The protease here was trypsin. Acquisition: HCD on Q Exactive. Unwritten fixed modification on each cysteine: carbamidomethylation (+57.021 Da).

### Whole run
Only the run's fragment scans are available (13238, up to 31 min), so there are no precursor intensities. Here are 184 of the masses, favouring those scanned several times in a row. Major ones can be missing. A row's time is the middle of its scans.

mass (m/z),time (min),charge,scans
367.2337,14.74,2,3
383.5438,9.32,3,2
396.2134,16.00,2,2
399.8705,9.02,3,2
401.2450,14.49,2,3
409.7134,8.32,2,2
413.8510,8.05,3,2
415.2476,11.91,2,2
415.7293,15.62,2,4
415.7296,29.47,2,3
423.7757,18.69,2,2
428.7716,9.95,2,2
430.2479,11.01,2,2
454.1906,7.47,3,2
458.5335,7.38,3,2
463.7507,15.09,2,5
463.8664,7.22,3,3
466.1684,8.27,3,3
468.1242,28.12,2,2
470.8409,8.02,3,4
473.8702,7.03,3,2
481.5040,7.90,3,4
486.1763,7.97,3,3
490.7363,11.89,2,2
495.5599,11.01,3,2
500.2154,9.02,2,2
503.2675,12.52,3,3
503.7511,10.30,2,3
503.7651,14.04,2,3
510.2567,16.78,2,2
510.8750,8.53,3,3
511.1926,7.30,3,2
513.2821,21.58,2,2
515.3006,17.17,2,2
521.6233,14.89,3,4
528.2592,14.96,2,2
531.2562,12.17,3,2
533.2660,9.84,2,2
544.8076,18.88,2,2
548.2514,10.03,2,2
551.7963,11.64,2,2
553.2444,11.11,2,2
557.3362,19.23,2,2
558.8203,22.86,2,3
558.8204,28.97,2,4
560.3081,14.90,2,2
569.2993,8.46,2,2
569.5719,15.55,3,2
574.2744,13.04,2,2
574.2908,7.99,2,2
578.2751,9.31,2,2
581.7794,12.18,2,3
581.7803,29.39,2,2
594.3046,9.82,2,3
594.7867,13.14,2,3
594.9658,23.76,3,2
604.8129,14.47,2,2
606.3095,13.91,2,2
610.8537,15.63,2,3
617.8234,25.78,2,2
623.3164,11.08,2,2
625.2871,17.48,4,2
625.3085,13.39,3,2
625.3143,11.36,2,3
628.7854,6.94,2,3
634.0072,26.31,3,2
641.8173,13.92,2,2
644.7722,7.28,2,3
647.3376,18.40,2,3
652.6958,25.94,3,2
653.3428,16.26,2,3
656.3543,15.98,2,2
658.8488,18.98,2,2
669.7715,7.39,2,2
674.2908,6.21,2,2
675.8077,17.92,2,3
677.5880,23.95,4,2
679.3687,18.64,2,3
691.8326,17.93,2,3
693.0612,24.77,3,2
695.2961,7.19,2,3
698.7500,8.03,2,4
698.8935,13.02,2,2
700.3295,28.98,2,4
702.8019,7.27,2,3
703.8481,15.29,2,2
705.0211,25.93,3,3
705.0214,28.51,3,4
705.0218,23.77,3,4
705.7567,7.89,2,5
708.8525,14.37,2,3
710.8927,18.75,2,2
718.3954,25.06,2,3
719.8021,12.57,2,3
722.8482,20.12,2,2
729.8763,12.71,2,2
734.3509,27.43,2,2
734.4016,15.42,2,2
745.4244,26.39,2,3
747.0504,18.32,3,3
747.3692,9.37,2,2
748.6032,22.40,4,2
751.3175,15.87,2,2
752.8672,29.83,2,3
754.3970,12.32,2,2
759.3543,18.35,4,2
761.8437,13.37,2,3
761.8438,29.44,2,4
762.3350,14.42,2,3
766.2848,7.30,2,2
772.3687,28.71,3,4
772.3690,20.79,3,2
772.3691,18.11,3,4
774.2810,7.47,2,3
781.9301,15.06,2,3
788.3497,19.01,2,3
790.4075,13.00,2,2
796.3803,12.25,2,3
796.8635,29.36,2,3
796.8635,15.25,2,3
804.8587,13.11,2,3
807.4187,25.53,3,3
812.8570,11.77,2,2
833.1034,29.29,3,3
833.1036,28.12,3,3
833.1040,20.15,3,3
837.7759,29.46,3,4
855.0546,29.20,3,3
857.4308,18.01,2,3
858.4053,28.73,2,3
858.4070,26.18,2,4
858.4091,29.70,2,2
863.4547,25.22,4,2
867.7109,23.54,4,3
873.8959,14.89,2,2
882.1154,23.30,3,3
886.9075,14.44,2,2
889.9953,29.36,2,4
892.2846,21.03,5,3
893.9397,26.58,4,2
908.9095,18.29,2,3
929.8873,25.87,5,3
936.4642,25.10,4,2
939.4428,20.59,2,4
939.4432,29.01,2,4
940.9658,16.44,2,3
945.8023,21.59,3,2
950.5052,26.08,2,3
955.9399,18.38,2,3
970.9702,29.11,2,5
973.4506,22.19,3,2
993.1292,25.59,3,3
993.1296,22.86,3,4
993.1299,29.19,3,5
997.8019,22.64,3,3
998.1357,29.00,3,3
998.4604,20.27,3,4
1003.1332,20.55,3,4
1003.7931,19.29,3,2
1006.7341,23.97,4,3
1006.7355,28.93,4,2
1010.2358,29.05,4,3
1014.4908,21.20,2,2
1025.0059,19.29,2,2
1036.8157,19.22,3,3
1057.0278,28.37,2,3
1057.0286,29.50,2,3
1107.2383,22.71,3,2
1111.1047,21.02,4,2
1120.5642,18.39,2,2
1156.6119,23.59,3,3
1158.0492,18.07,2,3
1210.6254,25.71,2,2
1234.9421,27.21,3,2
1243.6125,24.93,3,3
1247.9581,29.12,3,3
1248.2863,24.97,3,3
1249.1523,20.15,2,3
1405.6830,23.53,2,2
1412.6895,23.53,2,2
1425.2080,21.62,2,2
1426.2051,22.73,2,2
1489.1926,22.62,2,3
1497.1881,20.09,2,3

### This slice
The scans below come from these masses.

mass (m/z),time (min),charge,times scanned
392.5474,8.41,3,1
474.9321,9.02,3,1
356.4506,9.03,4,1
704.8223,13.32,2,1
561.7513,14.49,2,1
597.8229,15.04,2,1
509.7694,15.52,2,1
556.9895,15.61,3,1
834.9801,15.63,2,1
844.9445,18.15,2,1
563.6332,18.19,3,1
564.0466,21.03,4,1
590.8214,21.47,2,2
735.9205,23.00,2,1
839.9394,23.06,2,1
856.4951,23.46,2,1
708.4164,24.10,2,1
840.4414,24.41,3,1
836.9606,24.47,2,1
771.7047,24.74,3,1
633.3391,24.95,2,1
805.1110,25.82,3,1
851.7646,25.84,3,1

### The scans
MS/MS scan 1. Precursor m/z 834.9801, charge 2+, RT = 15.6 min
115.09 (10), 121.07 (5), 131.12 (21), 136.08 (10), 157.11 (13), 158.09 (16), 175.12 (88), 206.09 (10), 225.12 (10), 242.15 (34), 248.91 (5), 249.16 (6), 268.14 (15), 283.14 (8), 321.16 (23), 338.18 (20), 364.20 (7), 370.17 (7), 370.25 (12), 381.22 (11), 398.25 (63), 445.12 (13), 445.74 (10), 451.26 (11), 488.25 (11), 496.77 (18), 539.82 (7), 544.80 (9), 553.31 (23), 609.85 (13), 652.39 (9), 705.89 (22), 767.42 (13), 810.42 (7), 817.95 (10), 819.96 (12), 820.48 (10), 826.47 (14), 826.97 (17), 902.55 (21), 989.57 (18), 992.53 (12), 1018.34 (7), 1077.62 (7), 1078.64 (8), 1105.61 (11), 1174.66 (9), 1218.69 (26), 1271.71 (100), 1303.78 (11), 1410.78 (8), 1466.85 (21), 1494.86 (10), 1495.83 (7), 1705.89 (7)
Peak annotations: y1 at 175.12, y2 at 338.18, y3 at 451.26, y7 at 902.55, y8 at 989.57, y10 at 1174.66, y11 at 1271.71, b2 at 242.15, b3 at 398.25, b7 at 767.42, b9 at 992.53, b9 2+ at 496.77, b10 at 1105.61, b10 2+ at 553.31, b11 at 1218.69, b11 2+ at 609.85, b13 at 1494.86, y1-H2O at 157.11, y1-NH3 at 158.09, y2-NH3 at 321.16, y12-NH3 at 1410.78, y12-NH3 2+ at 705.89, b2-NH3 at 225.12, b3-NH3 at 381.22, b9-NH3 2+ at 488.25, b10-NH3 2+ at 544.80, a3 at 370.25, a10 at 1077.62, a13 at 1466.85, precursor-NH3 2+ at 826.47, int PGQ at 283.14, int PGQS at 370.17, Y immonium at 136.08, precursor-NH3 2+ isotope at 826.97
ID: LQRPGQSPQLLIYR
ID confidence: 0.99
Other possibilities: none found

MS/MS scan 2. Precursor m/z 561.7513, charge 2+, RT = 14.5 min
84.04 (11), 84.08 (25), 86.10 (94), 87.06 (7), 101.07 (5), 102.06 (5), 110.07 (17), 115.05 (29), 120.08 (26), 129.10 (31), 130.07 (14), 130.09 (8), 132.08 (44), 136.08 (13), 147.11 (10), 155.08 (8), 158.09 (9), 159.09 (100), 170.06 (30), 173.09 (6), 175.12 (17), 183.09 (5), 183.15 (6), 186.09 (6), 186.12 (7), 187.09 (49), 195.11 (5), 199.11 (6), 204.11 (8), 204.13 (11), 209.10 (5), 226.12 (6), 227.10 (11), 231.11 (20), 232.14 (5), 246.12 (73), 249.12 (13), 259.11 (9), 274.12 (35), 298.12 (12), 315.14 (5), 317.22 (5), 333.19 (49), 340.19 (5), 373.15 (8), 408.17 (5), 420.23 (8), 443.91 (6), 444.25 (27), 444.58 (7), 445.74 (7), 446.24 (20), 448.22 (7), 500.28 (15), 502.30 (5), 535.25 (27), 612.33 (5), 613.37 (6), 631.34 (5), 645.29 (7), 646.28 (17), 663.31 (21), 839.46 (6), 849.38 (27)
Peak annotations: y1 at 175.12, y2 at 232.14, y3 at 333.19, y4 at 448.22, y5 at 535.25, y6 at 663.31, y7 at 849.38, b2 at 274.12, y1-NH3 at 158.09, y6-H2O at 645.29, y6-NH3 at 646.28, a2 at 246.12, Q-NH3 immonium at 84.04, Q immonium at 101.07, W immonium at 159.09
ID: SWWQSDTGR
ID confidence: 0.99
Other possibilities: none found

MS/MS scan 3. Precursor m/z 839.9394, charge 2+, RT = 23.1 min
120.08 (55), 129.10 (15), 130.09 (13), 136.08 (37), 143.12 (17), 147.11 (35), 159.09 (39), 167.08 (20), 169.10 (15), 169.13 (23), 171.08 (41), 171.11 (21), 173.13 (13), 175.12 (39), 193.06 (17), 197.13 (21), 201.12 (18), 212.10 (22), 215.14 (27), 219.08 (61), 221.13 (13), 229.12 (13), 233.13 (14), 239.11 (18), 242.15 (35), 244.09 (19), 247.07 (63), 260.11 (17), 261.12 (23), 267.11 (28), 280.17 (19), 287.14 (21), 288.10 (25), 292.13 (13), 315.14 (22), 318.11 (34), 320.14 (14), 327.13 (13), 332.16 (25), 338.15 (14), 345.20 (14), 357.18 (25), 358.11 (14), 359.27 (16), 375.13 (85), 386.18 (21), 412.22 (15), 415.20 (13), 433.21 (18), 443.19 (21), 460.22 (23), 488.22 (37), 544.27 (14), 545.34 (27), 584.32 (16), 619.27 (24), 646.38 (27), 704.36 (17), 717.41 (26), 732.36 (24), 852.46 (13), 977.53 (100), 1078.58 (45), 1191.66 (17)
Peak annotations: y1 at 147.11, y3 at 359.27, y5 at 545.34, y6 at 646.38, y7 at 717.41, y9 at 977.53, y10 at 1078.58, y11 at 1191.66, b2 at 247.07, b3 at 318.11, b4 at 375.13, b5 at 488.22, y1-H2O at 129.10, y1-NH3 at 130.09, a2 at 219.08, a5 at 460.22, int AGL at 242.15, int MAG at 260.11, int PYA at 332.16, int TPYA at 433.21, int PYATGE at 619.27, Y immonium at 136.08
ID: DMAGLLTPYATGELVK
ID confidence: 0.99
Other possibilities: none found

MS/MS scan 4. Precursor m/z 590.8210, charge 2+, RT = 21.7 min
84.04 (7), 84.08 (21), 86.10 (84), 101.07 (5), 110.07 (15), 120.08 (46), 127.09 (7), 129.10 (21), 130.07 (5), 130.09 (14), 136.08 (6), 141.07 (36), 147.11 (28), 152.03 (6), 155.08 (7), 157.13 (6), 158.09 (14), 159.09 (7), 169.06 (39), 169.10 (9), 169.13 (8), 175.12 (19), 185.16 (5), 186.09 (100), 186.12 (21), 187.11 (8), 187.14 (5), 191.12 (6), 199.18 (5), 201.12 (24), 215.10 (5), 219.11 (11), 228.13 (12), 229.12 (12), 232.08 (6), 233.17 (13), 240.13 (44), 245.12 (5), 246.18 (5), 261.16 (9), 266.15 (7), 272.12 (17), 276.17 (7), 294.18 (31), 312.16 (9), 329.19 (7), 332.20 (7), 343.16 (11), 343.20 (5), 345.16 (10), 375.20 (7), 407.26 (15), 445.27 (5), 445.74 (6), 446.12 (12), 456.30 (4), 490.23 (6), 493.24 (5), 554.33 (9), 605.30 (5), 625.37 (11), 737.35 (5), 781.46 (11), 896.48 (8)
Peak annotations: y1 at 147.11, y2 at 294.18, y3 at 407.26, y4 at 554.33, y5 at 625.37, y7 at 781.46, y8 at 896.48, b2 at 186.09, y1-H2O at 129.10, y1-NH3 at 130.09, y2-H2O at 276.17, b2-NH3 at 169.06, a2 at 158.09, int VD-CO at 187.11, int AF-CO at 191.12, int VD at 215.10, int AF at 219.11, int GVA at 228.13, int FL-CO at 233.17, int FL at 261.16, int VDG at 272.12, int AFL at 332.20, int DGVA at 343.16, int GVAF at 375.20, K-NH3 immonium at 84.08, L/I immonium at 86.10, F immonium at 120.08
ID: ANVDGVAFLFK
ID confidence: 0.99
Other possibilities: none found

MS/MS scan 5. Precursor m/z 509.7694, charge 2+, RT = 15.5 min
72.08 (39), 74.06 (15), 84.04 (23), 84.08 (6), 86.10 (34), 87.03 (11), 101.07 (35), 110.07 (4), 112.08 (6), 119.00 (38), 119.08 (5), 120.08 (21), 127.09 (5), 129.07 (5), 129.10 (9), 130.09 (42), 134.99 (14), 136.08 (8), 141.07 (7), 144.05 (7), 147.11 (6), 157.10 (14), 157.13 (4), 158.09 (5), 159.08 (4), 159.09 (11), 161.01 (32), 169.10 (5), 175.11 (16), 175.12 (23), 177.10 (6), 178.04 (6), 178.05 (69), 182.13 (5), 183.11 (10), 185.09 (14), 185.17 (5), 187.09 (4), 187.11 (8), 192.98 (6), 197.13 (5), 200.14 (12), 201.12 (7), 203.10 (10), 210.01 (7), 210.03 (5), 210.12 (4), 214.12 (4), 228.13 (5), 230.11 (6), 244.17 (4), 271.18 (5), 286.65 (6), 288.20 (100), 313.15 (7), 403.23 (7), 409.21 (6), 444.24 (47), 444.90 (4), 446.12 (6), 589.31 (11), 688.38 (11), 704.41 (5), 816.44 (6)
Peak annotations: y1 at 175.12, y2 at 288.20, y3 at 403.23, y4 at 589.31, y5 at 688.38, y6 at 816.44, b2 at 203.10, y1-NH3 at 158.09, y2-NH3 at 271.18, y4-NH3 2+ at 286.65, b2-H2O at 185.09, b3-H2O at 313.15, a1 at 74.06, a2 at 175.11, V immonium at 72.08, Q-NH3 immonium at 84.04, L/I immonium at 86.10, Q immonium at 101.07, W immonium at 159.09
ID: TTQVWDIR
ID confidence: 0.99
Other possibilities: none found

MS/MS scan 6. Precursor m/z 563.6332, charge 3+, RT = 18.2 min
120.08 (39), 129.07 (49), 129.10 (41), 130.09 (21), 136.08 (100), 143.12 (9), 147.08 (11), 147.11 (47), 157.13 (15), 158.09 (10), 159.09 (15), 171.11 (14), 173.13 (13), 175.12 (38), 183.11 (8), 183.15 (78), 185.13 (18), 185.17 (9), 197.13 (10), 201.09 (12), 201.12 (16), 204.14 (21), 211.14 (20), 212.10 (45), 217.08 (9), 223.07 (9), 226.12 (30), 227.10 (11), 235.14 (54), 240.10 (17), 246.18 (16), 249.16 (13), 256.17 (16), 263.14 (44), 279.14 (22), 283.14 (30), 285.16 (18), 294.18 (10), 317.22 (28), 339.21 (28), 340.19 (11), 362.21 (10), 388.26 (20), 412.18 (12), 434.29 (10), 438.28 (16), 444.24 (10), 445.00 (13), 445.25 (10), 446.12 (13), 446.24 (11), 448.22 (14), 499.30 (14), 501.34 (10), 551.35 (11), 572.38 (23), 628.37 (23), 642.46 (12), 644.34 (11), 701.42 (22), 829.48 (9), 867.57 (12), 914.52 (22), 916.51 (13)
Peak annotations: y1 at 147.11, y2 at 246.18, y3 at 317.22, y4 at 388.26, y5 at 501.34, y6 at 572.38, y7 at 701.42, y9 at 829.48, y10 at 916.51, b2 at 263.14, b3 at 362.21, b6 at 644.34, y1-H2O at 129.10, y1-NH3 at 130.09, a2 at 235.14, int ALA at 256.17, int PNA at 283.14, int PNAE at 412.18, Y immonium at 136.08
ID: YVVPNAESGAEALAAVK
ID confidence: 0.99
Other possibilities: none found

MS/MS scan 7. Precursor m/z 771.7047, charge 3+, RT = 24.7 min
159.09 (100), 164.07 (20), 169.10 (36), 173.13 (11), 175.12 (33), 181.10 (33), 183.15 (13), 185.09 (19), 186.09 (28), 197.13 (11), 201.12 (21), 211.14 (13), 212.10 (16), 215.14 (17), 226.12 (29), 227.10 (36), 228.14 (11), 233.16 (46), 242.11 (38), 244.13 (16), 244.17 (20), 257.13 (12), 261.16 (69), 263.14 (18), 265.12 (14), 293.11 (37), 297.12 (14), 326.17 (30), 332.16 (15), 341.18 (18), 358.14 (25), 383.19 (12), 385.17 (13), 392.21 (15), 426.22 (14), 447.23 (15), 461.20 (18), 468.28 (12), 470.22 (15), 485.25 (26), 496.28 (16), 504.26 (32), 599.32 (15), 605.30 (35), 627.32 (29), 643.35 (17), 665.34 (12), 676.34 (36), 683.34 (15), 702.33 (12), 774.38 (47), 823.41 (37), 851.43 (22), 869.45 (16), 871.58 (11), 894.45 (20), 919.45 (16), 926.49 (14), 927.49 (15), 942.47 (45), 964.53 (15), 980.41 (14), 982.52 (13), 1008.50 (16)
Peak annotations: y2 at 261.16, y3 at 447.23, y4 at 504.26, y5 at 605.30, y6 at 676.34, y7 at 823.41, y8 at 894.45, b3 at 358.14, b6 at 627.32, b7 at 774.38, b9 at 942.47, y2-NH3 at 244.13, a6 at 599.32, int ANA at 257.13, int PEV at 326.17, int PAY at 332.16, int PEVG at 383.19, int PAYE at 461.20, int PEVGI at 496.28, int PEVGIF at 643.35, W immonium at 159.09
ID: MPEVGIFPAYEANAFATGWNK
ID confidence: 0.99
Other possibilities: none found

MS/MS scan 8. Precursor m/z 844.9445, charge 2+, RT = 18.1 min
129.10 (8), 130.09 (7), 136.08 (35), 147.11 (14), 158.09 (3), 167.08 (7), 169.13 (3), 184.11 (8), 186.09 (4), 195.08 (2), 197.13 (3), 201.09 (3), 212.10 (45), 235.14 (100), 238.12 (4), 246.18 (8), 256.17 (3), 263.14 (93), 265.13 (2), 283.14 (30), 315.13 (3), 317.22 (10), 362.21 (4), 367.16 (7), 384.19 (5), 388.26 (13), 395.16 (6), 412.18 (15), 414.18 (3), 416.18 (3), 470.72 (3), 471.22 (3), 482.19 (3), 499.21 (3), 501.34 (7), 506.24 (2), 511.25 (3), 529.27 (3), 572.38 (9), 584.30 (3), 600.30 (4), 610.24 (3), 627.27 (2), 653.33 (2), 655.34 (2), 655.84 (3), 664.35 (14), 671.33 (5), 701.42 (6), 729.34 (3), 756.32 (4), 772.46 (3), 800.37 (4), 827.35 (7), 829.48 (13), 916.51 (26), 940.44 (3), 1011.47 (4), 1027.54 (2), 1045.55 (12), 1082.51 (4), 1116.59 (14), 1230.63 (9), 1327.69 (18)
The same neutral mass as scan 6, in a different charge state and at about the same time. Recurring here: scan 6's y2, y3, y4, y5, y6, y7, y9 and y10.
Peak annotations: y1 at 147.11, y2 at 246.18, y3 at 317.22, y4 at 388.26, y5 at 501.34, y6 at 572.38, y7 at 701.42, y8 at 772.46, y9 at 829.48, y10 at 916.51, y11 at 1045.55, y12 at 1116.59, y13 at 1230.63, y14 at 1327.69, y14 2+ at 664.35, b2 at 263.14, b3 at 362.21, y1-H2O at 129.10, y1-NH3 at 130.09, y11-H2O at 1027.54, y14-H2O 2+ at 655.34, y14-NH3 2+ at 655.84, a2 at 235.14, int NA-CO at 158.09, int VP-CO at 169.13, int PN-CO at 184.11, int NA at 186.09, int VP at 197.13, int AE at 201.09, int PN at 212.10, int ALA at 256.17, int PNA at 283.14, int NAE at 315.13, int PNAE at 412.18, int PNAES at 499.21, Y immonium at 136.08
ID: YVVPNAESGAEALAAVK
ID confidence: 0.99
Other possibilities: none found

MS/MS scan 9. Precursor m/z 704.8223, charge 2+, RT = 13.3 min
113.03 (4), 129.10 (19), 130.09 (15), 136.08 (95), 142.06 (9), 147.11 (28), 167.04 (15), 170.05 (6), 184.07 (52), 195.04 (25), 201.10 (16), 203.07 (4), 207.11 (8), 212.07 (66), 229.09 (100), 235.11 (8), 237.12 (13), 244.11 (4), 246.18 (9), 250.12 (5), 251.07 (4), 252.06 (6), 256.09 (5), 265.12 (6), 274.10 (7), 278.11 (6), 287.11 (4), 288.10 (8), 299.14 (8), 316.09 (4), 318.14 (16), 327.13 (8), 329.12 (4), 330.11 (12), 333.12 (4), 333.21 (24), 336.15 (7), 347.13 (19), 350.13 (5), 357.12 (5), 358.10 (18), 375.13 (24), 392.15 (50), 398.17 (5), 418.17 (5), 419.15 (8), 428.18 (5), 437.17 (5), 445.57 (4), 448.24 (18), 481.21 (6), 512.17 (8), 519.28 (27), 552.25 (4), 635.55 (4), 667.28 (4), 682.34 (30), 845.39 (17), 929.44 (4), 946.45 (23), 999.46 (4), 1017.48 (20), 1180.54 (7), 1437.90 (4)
Peak annotations: y1 at 147.11, y2 at 246.18, y3 at 333.21, y4 at 448.24, y5 at 519.28, y6 at 682.34, y7 at 845.39, y8 at 946.45, y9 at 1017.48, y10 at 1180.54, b2 at 229.09, b3 at 392.15, y1-H2O at 129.10, y1-NH3 at 130.09, y9-H2O at 999.46, b2-NH3 at 212.07, b3-NH3 at 375.13, a2 at 201.10, int DS at 203.07, int YA-CO at 207.11, int YA at 235.11, int TY-CO at 237.12, int NY-CO at 250.12, int ADS-H2O at 256.09, int TY at 265.12, int ADS at 274.10, int NY at 278.11, int YY-CO at 299.14, int YAT-H2O at 318.14, int YY at 327.13, int YAT at 336.15, int YAD at 350.13, int YYA at 398.17, int TYY at 428.18, Y immonium at 136.08
ID: NNYATYYADSVK
ID confidence: 0.99
Other possibilities: none found

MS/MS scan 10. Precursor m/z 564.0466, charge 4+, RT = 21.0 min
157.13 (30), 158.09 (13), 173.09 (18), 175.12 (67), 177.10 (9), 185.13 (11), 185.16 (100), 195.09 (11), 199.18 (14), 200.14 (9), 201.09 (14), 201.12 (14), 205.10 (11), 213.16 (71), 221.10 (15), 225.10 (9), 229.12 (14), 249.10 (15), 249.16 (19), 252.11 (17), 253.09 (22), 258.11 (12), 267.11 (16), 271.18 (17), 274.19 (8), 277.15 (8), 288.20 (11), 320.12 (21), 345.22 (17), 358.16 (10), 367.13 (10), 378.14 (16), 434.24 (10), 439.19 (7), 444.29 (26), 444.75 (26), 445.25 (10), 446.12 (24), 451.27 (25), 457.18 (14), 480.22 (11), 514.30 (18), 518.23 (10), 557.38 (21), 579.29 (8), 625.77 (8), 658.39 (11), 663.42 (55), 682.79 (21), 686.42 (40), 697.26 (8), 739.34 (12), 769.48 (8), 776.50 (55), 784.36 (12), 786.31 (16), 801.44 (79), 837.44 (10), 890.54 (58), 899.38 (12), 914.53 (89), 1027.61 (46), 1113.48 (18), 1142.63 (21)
Peak annotations: y1 at 175.12, y2 at 288.20, y3 at 451.27, y5 at 663.42, y6 at 776.50, y7 at 890.54, y8 at 1027.61, y8 2+ at 514.30, y9 at 1142.63, b2 at 185.13, b7 at 784.36, b8 at 899.38, b13 2+ at 739.34, y1-NH3 at 158.09, y2-NH3 at 271.18, y3-NH3 at 434.24, a2 at 157.13, int GFD at 320.12, int DHN at 367.13, int DHNL at 480.22
ID: IAEEHGFDLVDHNLVLYIR
ID confidence: 0.99
Other possibilities: none found
Further peaks fit a co-eluting peptide: VLIDELVAVR (2+), giving b2 at 213.16, y2 at 274.19, y3 at 345.22, y4 at 444.29, y5 at 557.38, y6 at 686.42, y7 at 801.44, y8 at 914.53

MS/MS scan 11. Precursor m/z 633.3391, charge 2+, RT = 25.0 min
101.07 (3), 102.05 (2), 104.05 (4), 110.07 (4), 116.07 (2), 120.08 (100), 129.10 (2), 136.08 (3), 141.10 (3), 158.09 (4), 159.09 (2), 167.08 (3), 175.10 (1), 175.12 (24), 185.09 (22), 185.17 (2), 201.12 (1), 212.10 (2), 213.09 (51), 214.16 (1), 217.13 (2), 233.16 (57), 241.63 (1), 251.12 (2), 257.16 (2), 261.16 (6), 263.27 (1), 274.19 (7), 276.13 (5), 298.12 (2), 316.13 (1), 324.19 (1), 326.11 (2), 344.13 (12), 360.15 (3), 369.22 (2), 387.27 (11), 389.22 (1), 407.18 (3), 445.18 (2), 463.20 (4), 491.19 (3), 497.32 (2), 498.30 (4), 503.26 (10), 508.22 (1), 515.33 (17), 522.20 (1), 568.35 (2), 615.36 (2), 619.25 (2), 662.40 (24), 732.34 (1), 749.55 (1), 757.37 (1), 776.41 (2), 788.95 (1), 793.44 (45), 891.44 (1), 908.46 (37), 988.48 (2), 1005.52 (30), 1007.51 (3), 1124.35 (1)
Peak annotations: y1 at 175.12, y2 at 274.19, y3 at 387.27, y4 at 515.33, y5 at 662.40, y6 at 793.44, y7 at 908.46, y8 at 1005.52, y8 2+ at 503.26, b2 at 261.16, y1-NH3 at 158.09, y2-NH3 at 257.16, y4-H2O at 497.32, y4-NH3 at 498.30, y6-NH3 at 776.41, y7-NH3 at 891.44, a2 at 233.16, int PD-CO at 185.09, int PD at 213.09, int FQ at 276.13, int PDM at 344.13, int FPD at 360.15, int FQL at 389.22, int MFQ at 407.18, int FPDM at 491.19, int DMFQ at 522.20, int PDMFQ at 619.25, int PDMFQL at 732.34, Q immonium at 101.07, M immonium at 104.05, F immonium at 120.08
ID: LFPDMFQLVR
ID confidence: 0.99
Other possibilities: none found

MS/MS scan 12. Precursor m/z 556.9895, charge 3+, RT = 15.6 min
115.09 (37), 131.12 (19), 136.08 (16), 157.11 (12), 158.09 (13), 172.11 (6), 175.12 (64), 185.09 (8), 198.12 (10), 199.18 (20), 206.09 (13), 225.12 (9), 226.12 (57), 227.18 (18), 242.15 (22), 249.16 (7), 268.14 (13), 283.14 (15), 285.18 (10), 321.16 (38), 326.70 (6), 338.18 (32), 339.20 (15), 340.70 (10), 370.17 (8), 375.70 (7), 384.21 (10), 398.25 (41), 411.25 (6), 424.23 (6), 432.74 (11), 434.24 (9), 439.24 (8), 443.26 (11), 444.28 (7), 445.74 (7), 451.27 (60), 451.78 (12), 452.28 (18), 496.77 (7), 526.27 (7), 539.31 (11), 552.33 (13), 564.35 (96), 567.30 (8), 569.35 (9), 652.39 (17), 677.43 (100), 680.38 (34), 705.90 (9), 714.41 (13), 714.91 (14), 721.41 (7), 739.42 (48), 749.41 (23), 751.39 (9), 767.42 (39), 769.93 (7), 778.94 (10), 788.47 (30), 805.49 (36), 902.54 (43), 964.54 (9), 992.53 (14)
Same neutral mass as scan 1, at another charge and at about the same time. Shared peaks include scan 1's b3, b7, b9, b9 2+, y1, y2, y3 and y7.
Peak annotations: y1 at 175.12, y2 at 338.18, y3 at 451.27, y4 at 564.35, y5 at 677.43, y6 at 805.49, y7 at 902.54, y7 2+ at 451.78, y12 2+ at 714.41, b2 at 242.15, b3 at 398.25, b5 at 552.33, b6 at 680.38, b6 2+ at 340.70, b7 at 767.42, b7 2+ at 384.21, b8 2+ at 432.74, b9 at 992.53, b9 2+ at 496.77, y1-H2O at 157.11, y1-NH3 at 158.09, y2-NH3 at 321.16, y3-NH3 at 434.24, y6-NH3 at 788.47, y7-NH3 2+ at 443.26, y12-NH3 2+ at 705.90, y13-NH3 2+ at 769.93, b2-NH3 at 225.12, b7-H2O at 749.41, b7-NH3 2+ at 375.70, b8-NH3 2+ at 424.23, a6 at 652.39, a7 at 739.42, a9 at 964.54, int SP at 185.09, int PQ-CO at 198.12, int LL-CO at 199.18, int PQ at 226.12, int LL at 227.18, int PGQ at 283.14, int PQL at 339.20, int PGQS at 370.17, int QRPG at 439.24, Y immonium at 136.08, y12 2+ isotope at 714.91
ID: LQRPGQSPQLLIYR
ID confidence: 0.99
Other possibilities: none found

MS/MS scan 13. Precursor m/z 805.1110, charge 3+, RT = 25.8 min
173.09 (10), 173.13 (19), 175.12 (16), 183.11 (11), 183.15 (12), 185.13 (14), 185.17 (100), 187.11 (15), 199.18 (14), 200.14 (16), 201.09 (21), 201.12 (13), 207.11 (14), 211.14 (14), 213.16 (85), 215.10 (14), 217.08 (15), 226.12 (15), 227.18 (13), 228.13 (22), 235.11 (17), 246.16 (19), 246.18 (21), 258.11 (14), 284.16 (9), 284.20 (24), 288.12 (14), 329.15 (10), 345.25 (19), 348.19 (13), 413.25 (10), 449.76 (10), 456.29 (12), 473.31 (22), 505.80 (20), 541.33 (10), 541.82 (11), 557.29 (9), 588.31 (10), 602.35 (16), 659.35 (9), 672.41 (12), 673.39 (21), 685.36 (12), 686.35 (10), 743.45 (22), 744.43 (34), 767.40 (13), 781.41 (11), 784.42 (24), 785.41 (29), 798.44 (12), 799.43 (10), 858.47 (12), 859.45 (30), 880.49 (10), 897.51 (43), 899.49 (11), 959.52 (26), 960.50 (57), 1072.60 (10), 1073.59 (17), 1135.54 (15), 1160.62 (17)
Peak annotations: y2 at 246.18, y3 at 345.25, y3 2+ at 173.13, y4 at 473.31, y5 at 602.35, y6 at 673.39, y7 at 744.43, y8 at 859.45, y9 at 960.50, y10 at 1073.59, y11 at 1160.62, b2 at 213.16, b3 at 284.20, b4 at 413.25, b6 at 557.29, b8 at 784.42, b9 at 897.51, y4-NH3 at 456.29, b8-NH3 at 767.40, b9-NH3 at 880.49, a2 at 185.17, precursor-NH3 3+ at 799.43, int AT at 173.09, int SL-H2O at 183.11, int LA at 185.13, int II-CO at 199.18, int LN-CO at 200.14, int AE at 201.09, int SL at 201.12, int ES at 217.08, int II at 227.18, int LN at 228.13, int Q(deam)Q at 258.11, int AES at 288.12, int AQ(deam)Q at 329.15
ID: VLAESGLNIIAATSLTDAAQ(deam)QVVK
ID confidence: 0.95
Other possibilities: none found

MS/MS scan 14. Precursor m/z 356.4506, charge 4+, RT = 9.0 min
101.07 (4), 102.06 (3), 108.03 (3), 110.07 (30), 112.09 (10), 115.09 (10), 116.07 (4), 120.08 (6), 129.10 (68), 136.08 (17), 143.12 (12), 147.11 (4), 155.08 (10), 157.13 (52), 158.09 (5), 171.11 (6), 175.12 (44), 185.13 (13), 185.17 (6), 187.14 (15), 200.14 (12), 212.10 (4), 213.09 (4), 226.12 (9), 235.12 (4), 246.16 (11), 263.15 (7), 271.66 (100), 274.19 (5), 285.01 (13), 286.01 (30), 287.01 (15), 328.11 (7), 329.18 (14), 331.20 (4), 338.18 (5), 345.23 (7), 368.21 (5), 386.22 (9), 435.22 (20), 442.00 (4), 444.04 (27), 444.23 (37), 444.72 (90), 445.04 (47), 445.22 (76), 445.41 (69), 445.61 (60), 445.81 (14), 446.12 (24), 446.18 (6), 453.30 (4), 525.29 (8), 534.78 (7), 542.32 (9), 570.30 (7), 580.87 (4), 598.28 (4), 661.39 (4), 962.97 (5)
Peak annotations: y1 at 175.12, y4 at 542.32, y4 2+ at 271.66, y5 2+ at 329.18, y7 2+ at 435.22, y9 2+ at 534.78, y10 2+ at 570.30, b2 at 185.13, y1-NH3 at 158.09, y4-NH3 at 525.29, y4-NH3 2+ at 263.15, a2 at 157.13, int PDD at 328.11, R-NH3 immonium at 112.09
ID: ALVAAKPDDPNRR
ID confidence: 0.99
Other possibilities: none found

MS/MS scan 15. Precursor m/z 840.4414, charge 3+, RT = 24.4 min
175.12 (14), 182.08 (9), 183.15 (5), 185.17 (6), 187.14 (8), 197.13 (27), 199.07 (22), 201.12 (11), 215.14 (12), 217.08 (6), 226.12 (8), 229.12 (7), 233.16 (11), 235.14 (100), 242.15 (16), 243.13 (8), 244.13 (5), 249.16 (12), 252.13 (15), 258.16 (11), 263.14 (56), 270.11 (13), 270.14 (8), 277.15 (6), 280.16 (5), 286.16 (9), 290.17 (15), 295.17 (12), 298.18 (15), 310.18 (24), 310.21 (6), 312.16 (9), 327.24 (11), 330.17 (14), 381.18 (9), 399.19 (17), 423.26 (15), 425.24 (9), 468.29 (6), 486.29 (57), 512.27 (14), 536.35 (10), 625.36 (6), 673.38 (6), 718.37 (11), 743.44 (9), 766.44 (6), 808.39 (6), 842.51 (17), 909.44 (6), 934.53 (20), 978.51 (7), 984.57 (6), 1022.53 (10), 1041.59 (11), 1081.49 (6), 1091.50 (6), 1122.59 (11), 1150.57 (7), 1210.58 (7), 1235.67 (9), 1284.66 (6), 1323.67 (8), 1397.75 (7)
Peak annotations: y2 at 310.18, y3 at 423.26, y4 at 536.35, y6 at 766.44, y8 at 934.53, y10 at 1122.59, y11 at 1235.67, b2 at 263.14, b11 at 1284.66, b12 at 1397.75, a2 at 235.14, int LTD-H2O at 312.16, int LTD at 330.17, int PATE at 399.19, int PATEI at 512.27, int PATEIL at 625.36
ID: VYLTDLLNSHQLGMPATEILYK
ID confidence: 0.90
Other possibilities: none found

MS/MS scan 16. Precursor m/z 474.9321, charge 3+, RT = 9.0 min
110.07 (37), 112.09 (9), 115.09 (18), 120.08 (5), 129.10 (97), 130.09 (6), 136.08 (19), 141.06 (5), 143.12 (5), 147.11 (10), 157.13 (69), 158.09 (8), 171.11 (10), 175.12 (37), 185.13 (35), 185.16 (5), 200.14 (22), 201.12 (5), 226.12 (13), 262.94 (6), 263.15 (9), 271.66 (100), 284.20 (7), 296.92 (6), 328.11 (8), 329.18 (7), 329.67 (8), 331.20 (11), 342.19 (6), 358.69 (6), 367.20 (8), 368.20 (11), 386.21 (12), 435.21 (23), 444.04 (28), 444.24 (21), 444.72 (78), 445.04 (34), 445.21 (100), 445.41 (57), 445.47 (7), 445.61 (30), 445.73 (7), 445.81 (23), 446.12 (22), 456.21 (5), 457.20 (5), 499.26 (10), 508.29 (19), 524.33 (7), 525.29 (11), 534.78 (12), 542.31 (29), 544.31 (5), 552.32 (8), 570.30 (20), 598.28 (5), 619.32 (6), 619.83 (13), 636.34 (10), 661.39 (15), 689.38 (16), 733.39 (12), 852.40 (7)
The same neutral mass as scan 14, in a different charge state and at about the same time. Recurring here: that scan's b2, y1, y4, y4 2+, y5 2+, y7 2+, y9 2+ and y10 2+.
Peak annotations: y1 at 175.12, y4 at 542.31, y4 2+ at 271.66, y5 2+ at 329.18, y7 2+ at 435.21, y8 2+ at 499.26, y9 2+ at 534.78, y10 2+ at 570.30, y11 2+ at 619.83, b2 at 185.13, b3 at 284.20, y1-NH3 at 158.09, y4-NH3 at 525.29, y4-NH3 2+ at 263.15, y7-NH3 at 852.40, a2 at 157.13, int PDD at 328.11, int PNR at 368.20, int KPDD at 456.21, R-NH3 immonium at 112.09
ID: ALVAAKPDDPNRR
ID confidence: 0.99
Other possibilities: none found

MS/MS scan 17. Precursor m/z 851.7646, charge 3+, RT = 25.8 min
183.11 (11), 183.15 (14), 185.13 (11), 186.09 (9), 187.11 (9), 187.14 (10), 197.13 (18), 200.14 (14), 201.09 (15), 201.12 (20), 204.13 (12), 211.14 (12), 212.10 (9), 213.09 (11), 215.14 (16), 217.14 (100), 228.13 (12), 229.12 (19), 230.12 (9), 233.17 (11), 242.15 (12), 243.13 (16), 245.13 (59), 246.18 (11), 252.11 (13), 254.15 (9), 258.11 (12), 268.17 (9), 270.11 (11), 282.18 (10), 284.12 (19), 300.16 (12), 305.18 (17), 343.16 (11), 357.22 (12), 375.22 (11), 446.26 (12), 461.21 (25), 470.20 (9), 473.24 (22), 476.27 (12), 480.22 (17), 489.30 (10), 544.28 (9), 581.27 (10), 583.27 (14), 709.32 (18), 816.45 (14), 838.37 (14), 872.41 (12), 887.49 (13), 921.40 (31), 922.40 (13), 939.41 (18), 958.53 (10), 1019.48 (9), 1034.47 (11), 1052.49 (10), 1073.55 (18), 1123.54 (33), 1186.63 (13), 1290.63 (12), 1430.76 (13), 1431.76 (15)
Peak annotations: y3 at 375.22, y4 at 476.27, y9 at 1019.48, y12 at 1290.63, b2 at 186.09, y3-H2O at 357.22
ID: ANWPIPANGELVSALDGNWATVEK as its M+1 isotope
ID confidence: 0.60
Other possibilities: none found

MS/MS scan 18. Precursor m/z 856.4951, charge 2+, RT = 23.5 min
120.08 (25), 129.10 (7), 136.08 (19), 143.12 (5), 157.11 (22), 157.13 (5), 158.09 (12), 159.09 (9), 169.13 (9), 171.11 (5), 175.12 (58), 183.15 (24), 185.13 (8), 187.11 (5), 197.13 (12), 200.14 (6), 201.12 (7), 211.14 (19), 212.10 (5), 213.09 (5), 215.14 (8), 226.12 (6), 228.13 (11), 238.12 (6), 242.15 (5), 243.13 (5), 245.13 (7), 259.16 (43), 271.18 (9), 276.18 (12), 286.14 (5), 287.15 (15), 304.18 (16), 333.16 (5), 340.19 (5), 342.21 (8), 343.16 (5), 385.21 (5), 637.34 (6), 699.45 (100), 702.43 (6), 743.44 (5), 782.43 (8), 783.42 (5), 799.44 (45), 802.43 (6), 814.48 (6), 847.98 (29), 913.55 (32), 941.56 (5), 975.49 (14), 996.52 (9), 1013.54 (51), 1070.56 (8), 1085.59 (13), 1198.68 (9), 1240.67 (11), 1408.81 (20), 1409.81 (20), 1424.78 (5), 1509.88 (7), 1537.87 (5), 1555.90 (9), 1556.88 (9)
Peak annotations: y1 at 175.12, y7 at 699.45, y8 at 814.48, y9 at 913.55, y11 at 1085.59, y12 at 1198.68, y14 at 1408.81, y15 at 1555.90, b2 at 304.18, b7 at 799.44, b9 at 1013.54, b10 at 1070.56, b12 at 1240.67, b14 at 1424.78, b15 at 1537.87, y1-H2O at 157.11, y1-NH3 at 158.09, y2-NH3 at 271.18, y3-NH3 at 342.21, b2-NH3 at 287.15, b7-NH3 at 782.43, b9-NH3 at 996.52, a2 at 276.18, a15 at 1509.88, precursor-NH3 2+ at 847.98, int IG-CO at 143.12, int LA-CO at 157.13, int IG at 171.11, int PI-CO at 183.15, int LA at 185.13, int PI at 211.14, int GLG at 228.13, int GLA at 242.15, int FP at 245.13, int IGD at 286.14, int DGLG at 343.16, int IGDV at 385.21, F immonium at 120.08, y14 isotope at 1409.81
ID: RFPIIGDVDGLGLALR
ID confidence: 0.99
Other possibilities: none found

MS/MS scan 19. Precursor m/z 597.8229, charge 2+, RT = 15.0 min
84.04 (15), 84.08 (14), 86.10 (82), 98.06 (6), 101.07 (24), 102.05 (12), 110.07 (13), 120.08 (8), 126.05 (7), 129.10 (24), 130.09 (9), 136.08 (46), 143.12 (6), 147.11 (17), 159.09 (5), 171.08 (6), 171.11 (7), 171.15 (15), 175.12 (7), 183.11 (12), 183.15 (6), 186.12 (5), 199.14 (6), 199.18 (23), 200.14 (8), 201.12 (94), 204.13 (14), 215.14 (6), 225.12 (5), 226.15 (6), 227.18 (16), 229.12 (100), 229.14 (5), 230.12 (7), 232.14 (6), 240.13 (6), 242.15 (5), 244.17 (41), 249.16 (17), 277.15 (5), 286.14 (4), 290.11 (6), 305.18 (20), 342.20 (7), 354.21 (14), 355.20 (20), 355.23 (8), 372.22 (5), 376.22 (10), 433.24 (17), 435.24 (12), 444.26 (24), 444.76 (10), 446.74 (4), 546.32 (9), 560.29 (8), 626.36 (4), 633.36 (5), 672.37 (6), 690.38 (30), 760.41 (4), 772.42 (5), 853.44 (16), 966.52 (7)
Peak annotations: y1 at 147.11, y2 at 204.13, y3 at 305.18, y4 at 376.22, y5 at 433.24, y6 at 546.32, y7 at 633.36, y8 at 690.38, y9 at 853.44, y10 at 966.52, b2 at 229.12, b3 at 342.20, y1-H2O at 129.10, y1-NH3 at 130.09, y2-H2O at 186.12, y8-H2O at 672.37, a2 at 201.12, int LG-CO at 143.12, int LG at 171.11, int LGA at 242.15, int LY-CO at 249.16, int LY at 277.15, E-H2O immonium at 84.04, K-NH3 immonium at 84.08, L/I immonium at 86.10, E immonium at 102.05, Y immonium at 136.08
ID: VELYGSLGATGK
ID confidence: 0.99
Other possibilities: none found

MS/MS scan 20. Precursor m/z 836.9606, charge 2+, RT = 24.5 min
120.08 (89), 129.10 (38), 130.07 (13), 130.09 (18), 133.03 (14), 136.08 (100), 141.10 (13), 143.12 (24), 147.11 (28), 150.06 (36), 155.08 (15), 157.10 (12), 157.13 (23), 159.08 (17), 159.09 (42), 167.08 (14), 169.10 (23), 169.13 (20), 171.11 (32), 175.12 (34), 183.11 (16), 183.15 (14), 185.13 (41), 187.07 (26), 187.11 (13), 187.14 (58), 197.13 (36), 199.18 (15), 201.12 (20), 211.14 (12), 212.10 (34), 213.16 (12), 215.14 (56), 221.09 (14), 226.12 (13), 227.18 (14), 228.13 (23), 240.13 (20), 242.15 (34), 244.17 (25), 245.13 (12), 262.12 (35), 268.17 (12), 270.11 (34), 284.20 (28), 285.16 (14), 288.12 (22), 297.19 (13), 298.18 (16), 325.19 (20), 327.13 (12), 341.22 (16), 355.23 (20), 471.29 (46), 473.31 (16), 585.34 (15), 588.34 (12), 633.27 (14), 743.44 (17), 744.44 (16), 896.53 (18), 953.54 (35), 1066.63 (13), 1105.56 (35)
Peak annotations: y1 at 147.11, y5 at 471.29, y6 at 585.34, y9 at 896.53, y10 at 953.54, y11 at 1066.63, b2 at 215.14, y1-H2O at 129.10, y1-NH3 at 130.09, b2-H2O at 197.13, a2 at 187.14, int PAG at 226.12, int AGV at 228.13, int LGP at 268.17, int PAGV at 325.19, F immonium at 120.08
ID: TLFNMLGPLTNPAGVK
ID confidence: 0.90
Other possibilities: none found

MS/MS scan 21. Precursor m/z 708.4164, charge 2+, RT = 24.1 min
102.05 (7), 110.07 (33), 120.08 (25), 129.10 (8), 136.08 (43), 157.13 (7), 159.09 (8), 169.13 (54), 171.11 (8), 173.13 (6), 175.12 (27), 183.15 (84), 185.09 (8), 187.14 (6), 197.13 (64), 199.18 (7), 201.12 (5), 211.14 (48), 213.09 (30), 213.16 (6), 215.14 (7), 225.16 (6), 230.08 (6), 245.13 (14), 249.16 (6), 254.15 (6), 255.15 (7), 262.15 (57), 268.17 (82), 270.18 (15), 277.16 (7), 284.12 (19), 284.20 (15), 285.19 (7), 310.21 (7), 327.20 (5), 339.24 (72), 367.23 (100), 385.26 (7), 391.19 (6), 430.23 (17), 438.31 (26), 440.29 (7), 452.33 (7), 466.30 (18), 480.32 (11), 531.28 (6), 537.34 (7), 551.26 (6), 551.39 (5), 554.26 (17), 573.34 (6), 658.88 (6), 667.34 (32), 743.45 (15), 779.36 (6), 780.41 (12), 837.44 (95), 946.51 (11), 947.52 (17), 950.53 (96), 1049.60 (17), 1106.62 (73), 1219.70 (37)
Peak annotations: y1 at 175.12, y2 at 262.15, y3 at 391.19, y4 at 554.26, y5 at 667.34, y7 at 837.44, y8 at 950.53, y9 at 1049.60, y10 at 1106.62, y11 at 1219.70, y12 2+ at 658.88, b2 at 197.13, b3 at 310.21, b4 at 367.23, b5 at 466.30, y2-NH3 at 245.13, a2 at 169.13, a4 at 339.24, a5 at 438.31, int LG at 171.11, int PL-CO at 183.15, int PL at 211.14, int VI at 213.16, int IY-CO at 249.16, int PLG at 268.17, int LGV at 270.18, int IY at 277.16, int IGI at 284.20, int GVIG at 327.20, int PLGVI at 480.32, int PLGVIG at 537.34, E immonium at 102.05, Y immonium at 136.08
ID: VPLGVIGIIYESR
ID confidence: 0.99
Other possibilities: none found

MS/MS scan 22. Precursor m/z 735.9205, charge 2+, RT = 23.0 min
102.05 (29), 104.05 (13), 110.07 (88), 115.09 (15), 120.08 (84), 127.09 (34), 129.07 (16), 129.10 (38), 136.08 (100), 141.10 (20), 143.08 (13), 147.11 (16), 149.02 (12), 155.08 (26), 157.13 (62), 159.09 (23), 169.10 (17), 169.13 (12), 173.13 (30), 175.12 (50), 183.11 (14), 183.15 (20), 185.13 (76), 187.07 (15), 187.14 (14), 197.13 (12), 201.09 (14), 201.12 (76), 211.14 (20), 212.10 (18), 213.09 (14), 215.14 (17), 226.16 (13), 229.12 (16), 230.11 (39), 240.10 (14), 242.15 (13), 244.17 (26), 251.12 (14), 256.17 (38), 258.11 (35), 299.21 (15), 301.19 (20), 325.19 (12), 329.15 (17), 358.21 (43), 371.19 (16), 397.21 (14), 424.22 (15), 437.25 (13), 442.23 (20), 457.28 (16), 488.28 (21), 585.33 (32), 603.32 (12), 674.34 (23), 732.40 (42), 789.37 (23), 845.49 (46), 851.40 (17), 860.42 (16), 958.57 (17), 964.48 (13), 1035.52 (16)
Peak annotations: y1 at 147.11, y2 at 244.17, y3 at 301.19, y4 at 358.21, y5 at 457.28, y7 at 585.33, y8 at 732.40, y9 at 845.49, y10 at 958.57, b2 at 185.13, b3 at 256.17, b5 at 442.23, y1-H2O at 129.10, y2-H2O at 226.16, b5-H2O at 424.22, a2 at 157.13, int GGP at 212.10, int AAD at 258.11, int AADA at 329.15, int LAAD at 371.19, F immonium at 120.08
ID: ALAADAILFGAVGGPK
ID confidence: 0.99
Other possibilities: none found

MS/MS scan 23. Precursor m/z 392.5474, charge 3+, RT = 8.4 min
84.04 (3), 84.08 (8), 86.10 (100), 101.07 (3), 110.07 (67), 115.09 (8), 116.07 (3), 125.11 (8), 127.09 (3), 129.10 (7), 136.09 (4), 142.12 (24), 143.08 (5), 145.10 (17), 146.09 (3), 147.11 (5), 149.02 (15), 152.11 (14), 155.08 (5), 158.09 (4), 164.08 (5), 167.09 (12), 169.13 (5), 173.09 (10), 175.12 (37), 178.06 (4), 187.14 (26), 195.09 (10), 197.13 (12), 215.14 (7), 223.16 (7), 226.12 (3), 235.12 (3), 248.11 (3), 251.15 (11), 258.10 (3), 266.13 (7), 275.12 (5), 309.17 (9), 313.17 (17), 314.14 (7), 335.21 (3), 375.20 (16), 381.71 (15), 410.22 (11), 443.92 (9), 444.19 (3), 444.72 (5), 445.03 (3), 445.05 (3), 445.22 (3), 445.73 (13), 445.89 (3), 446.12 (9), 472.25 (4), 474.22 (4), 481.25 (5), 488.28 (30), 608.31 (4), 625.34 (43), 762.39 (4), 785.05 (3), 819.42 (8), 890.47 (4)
Peak annotations: y1 at 147.11, y3 2+ at 167.09, y7 at 819.42, y7 2+ at 410.22, y8 at 890.47, y8 2+ at 445.73, y9 2+ at 481.25, b2 at 215.14, y1-H2O at 129.10, y9-H2O 2+ at 472.25, b2-H2O at 197.13, a2 at 187.14, E-H2O immonium at 84.04, K-NH3 immonium at 84.08, L/I immonium at 86.10, Q immonium at 101.07
ID: LTAAQ(deam)KQTGEK
ID confidence: 0.20
Other possibilities: LTAAQKQ(deam)TGEK (prob. 0.15)
Positional isomers that this scan does not fully resolve.

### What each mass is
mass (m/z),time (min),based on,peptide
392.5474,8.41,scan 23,LTAAQ(deam)KQTGEK (only a guess)
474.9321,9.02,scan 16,ALVAAKPDDPNRR
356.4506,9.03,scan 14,ALVAAKPDDPNRR
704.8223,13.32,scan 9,NNYATYYADSVK
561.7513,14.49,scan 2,SWWQSDTGR
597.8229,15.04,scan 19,VELYGSLGATGK
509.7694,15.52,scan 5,TTQVWDIR
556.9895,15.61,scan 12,LQRPGQSPQLLIYR
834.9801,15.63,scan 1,LQRPGQSPQLLIYR
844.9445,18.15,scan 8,YVVPNAESGAEALAAVK
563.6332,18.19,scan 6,YVVPNAESGAEALAAVK
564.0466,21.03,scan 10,IAEEHGFDLVDHNLVLYIR
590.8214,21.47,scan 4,ANVDGVAFLFK
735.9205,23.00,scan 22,ALAADAILFGAVGGPK
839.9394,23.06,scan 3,DMAGLLTPYATGELVK
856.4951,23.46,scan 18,RFPIIGDVDGLGLALR
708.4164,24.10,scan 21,VPLGVIGIIYESR
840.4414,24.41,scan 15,VYLTDLLNSHQLGMPATEILYK
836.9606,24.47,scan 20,TLFNMLGPLTNPAGVK
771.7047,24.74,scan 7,MPEVGIFPAYEANAFATGWNK
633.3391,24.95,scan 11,LFPDMFQLVR
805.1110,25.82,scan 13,VLAESGLNIIAATSLTDAAQ(deam)QVVK
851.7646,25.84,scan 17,ANWPIPANGELVSALDGNWATVEK as its M+1 isotope (uncertain)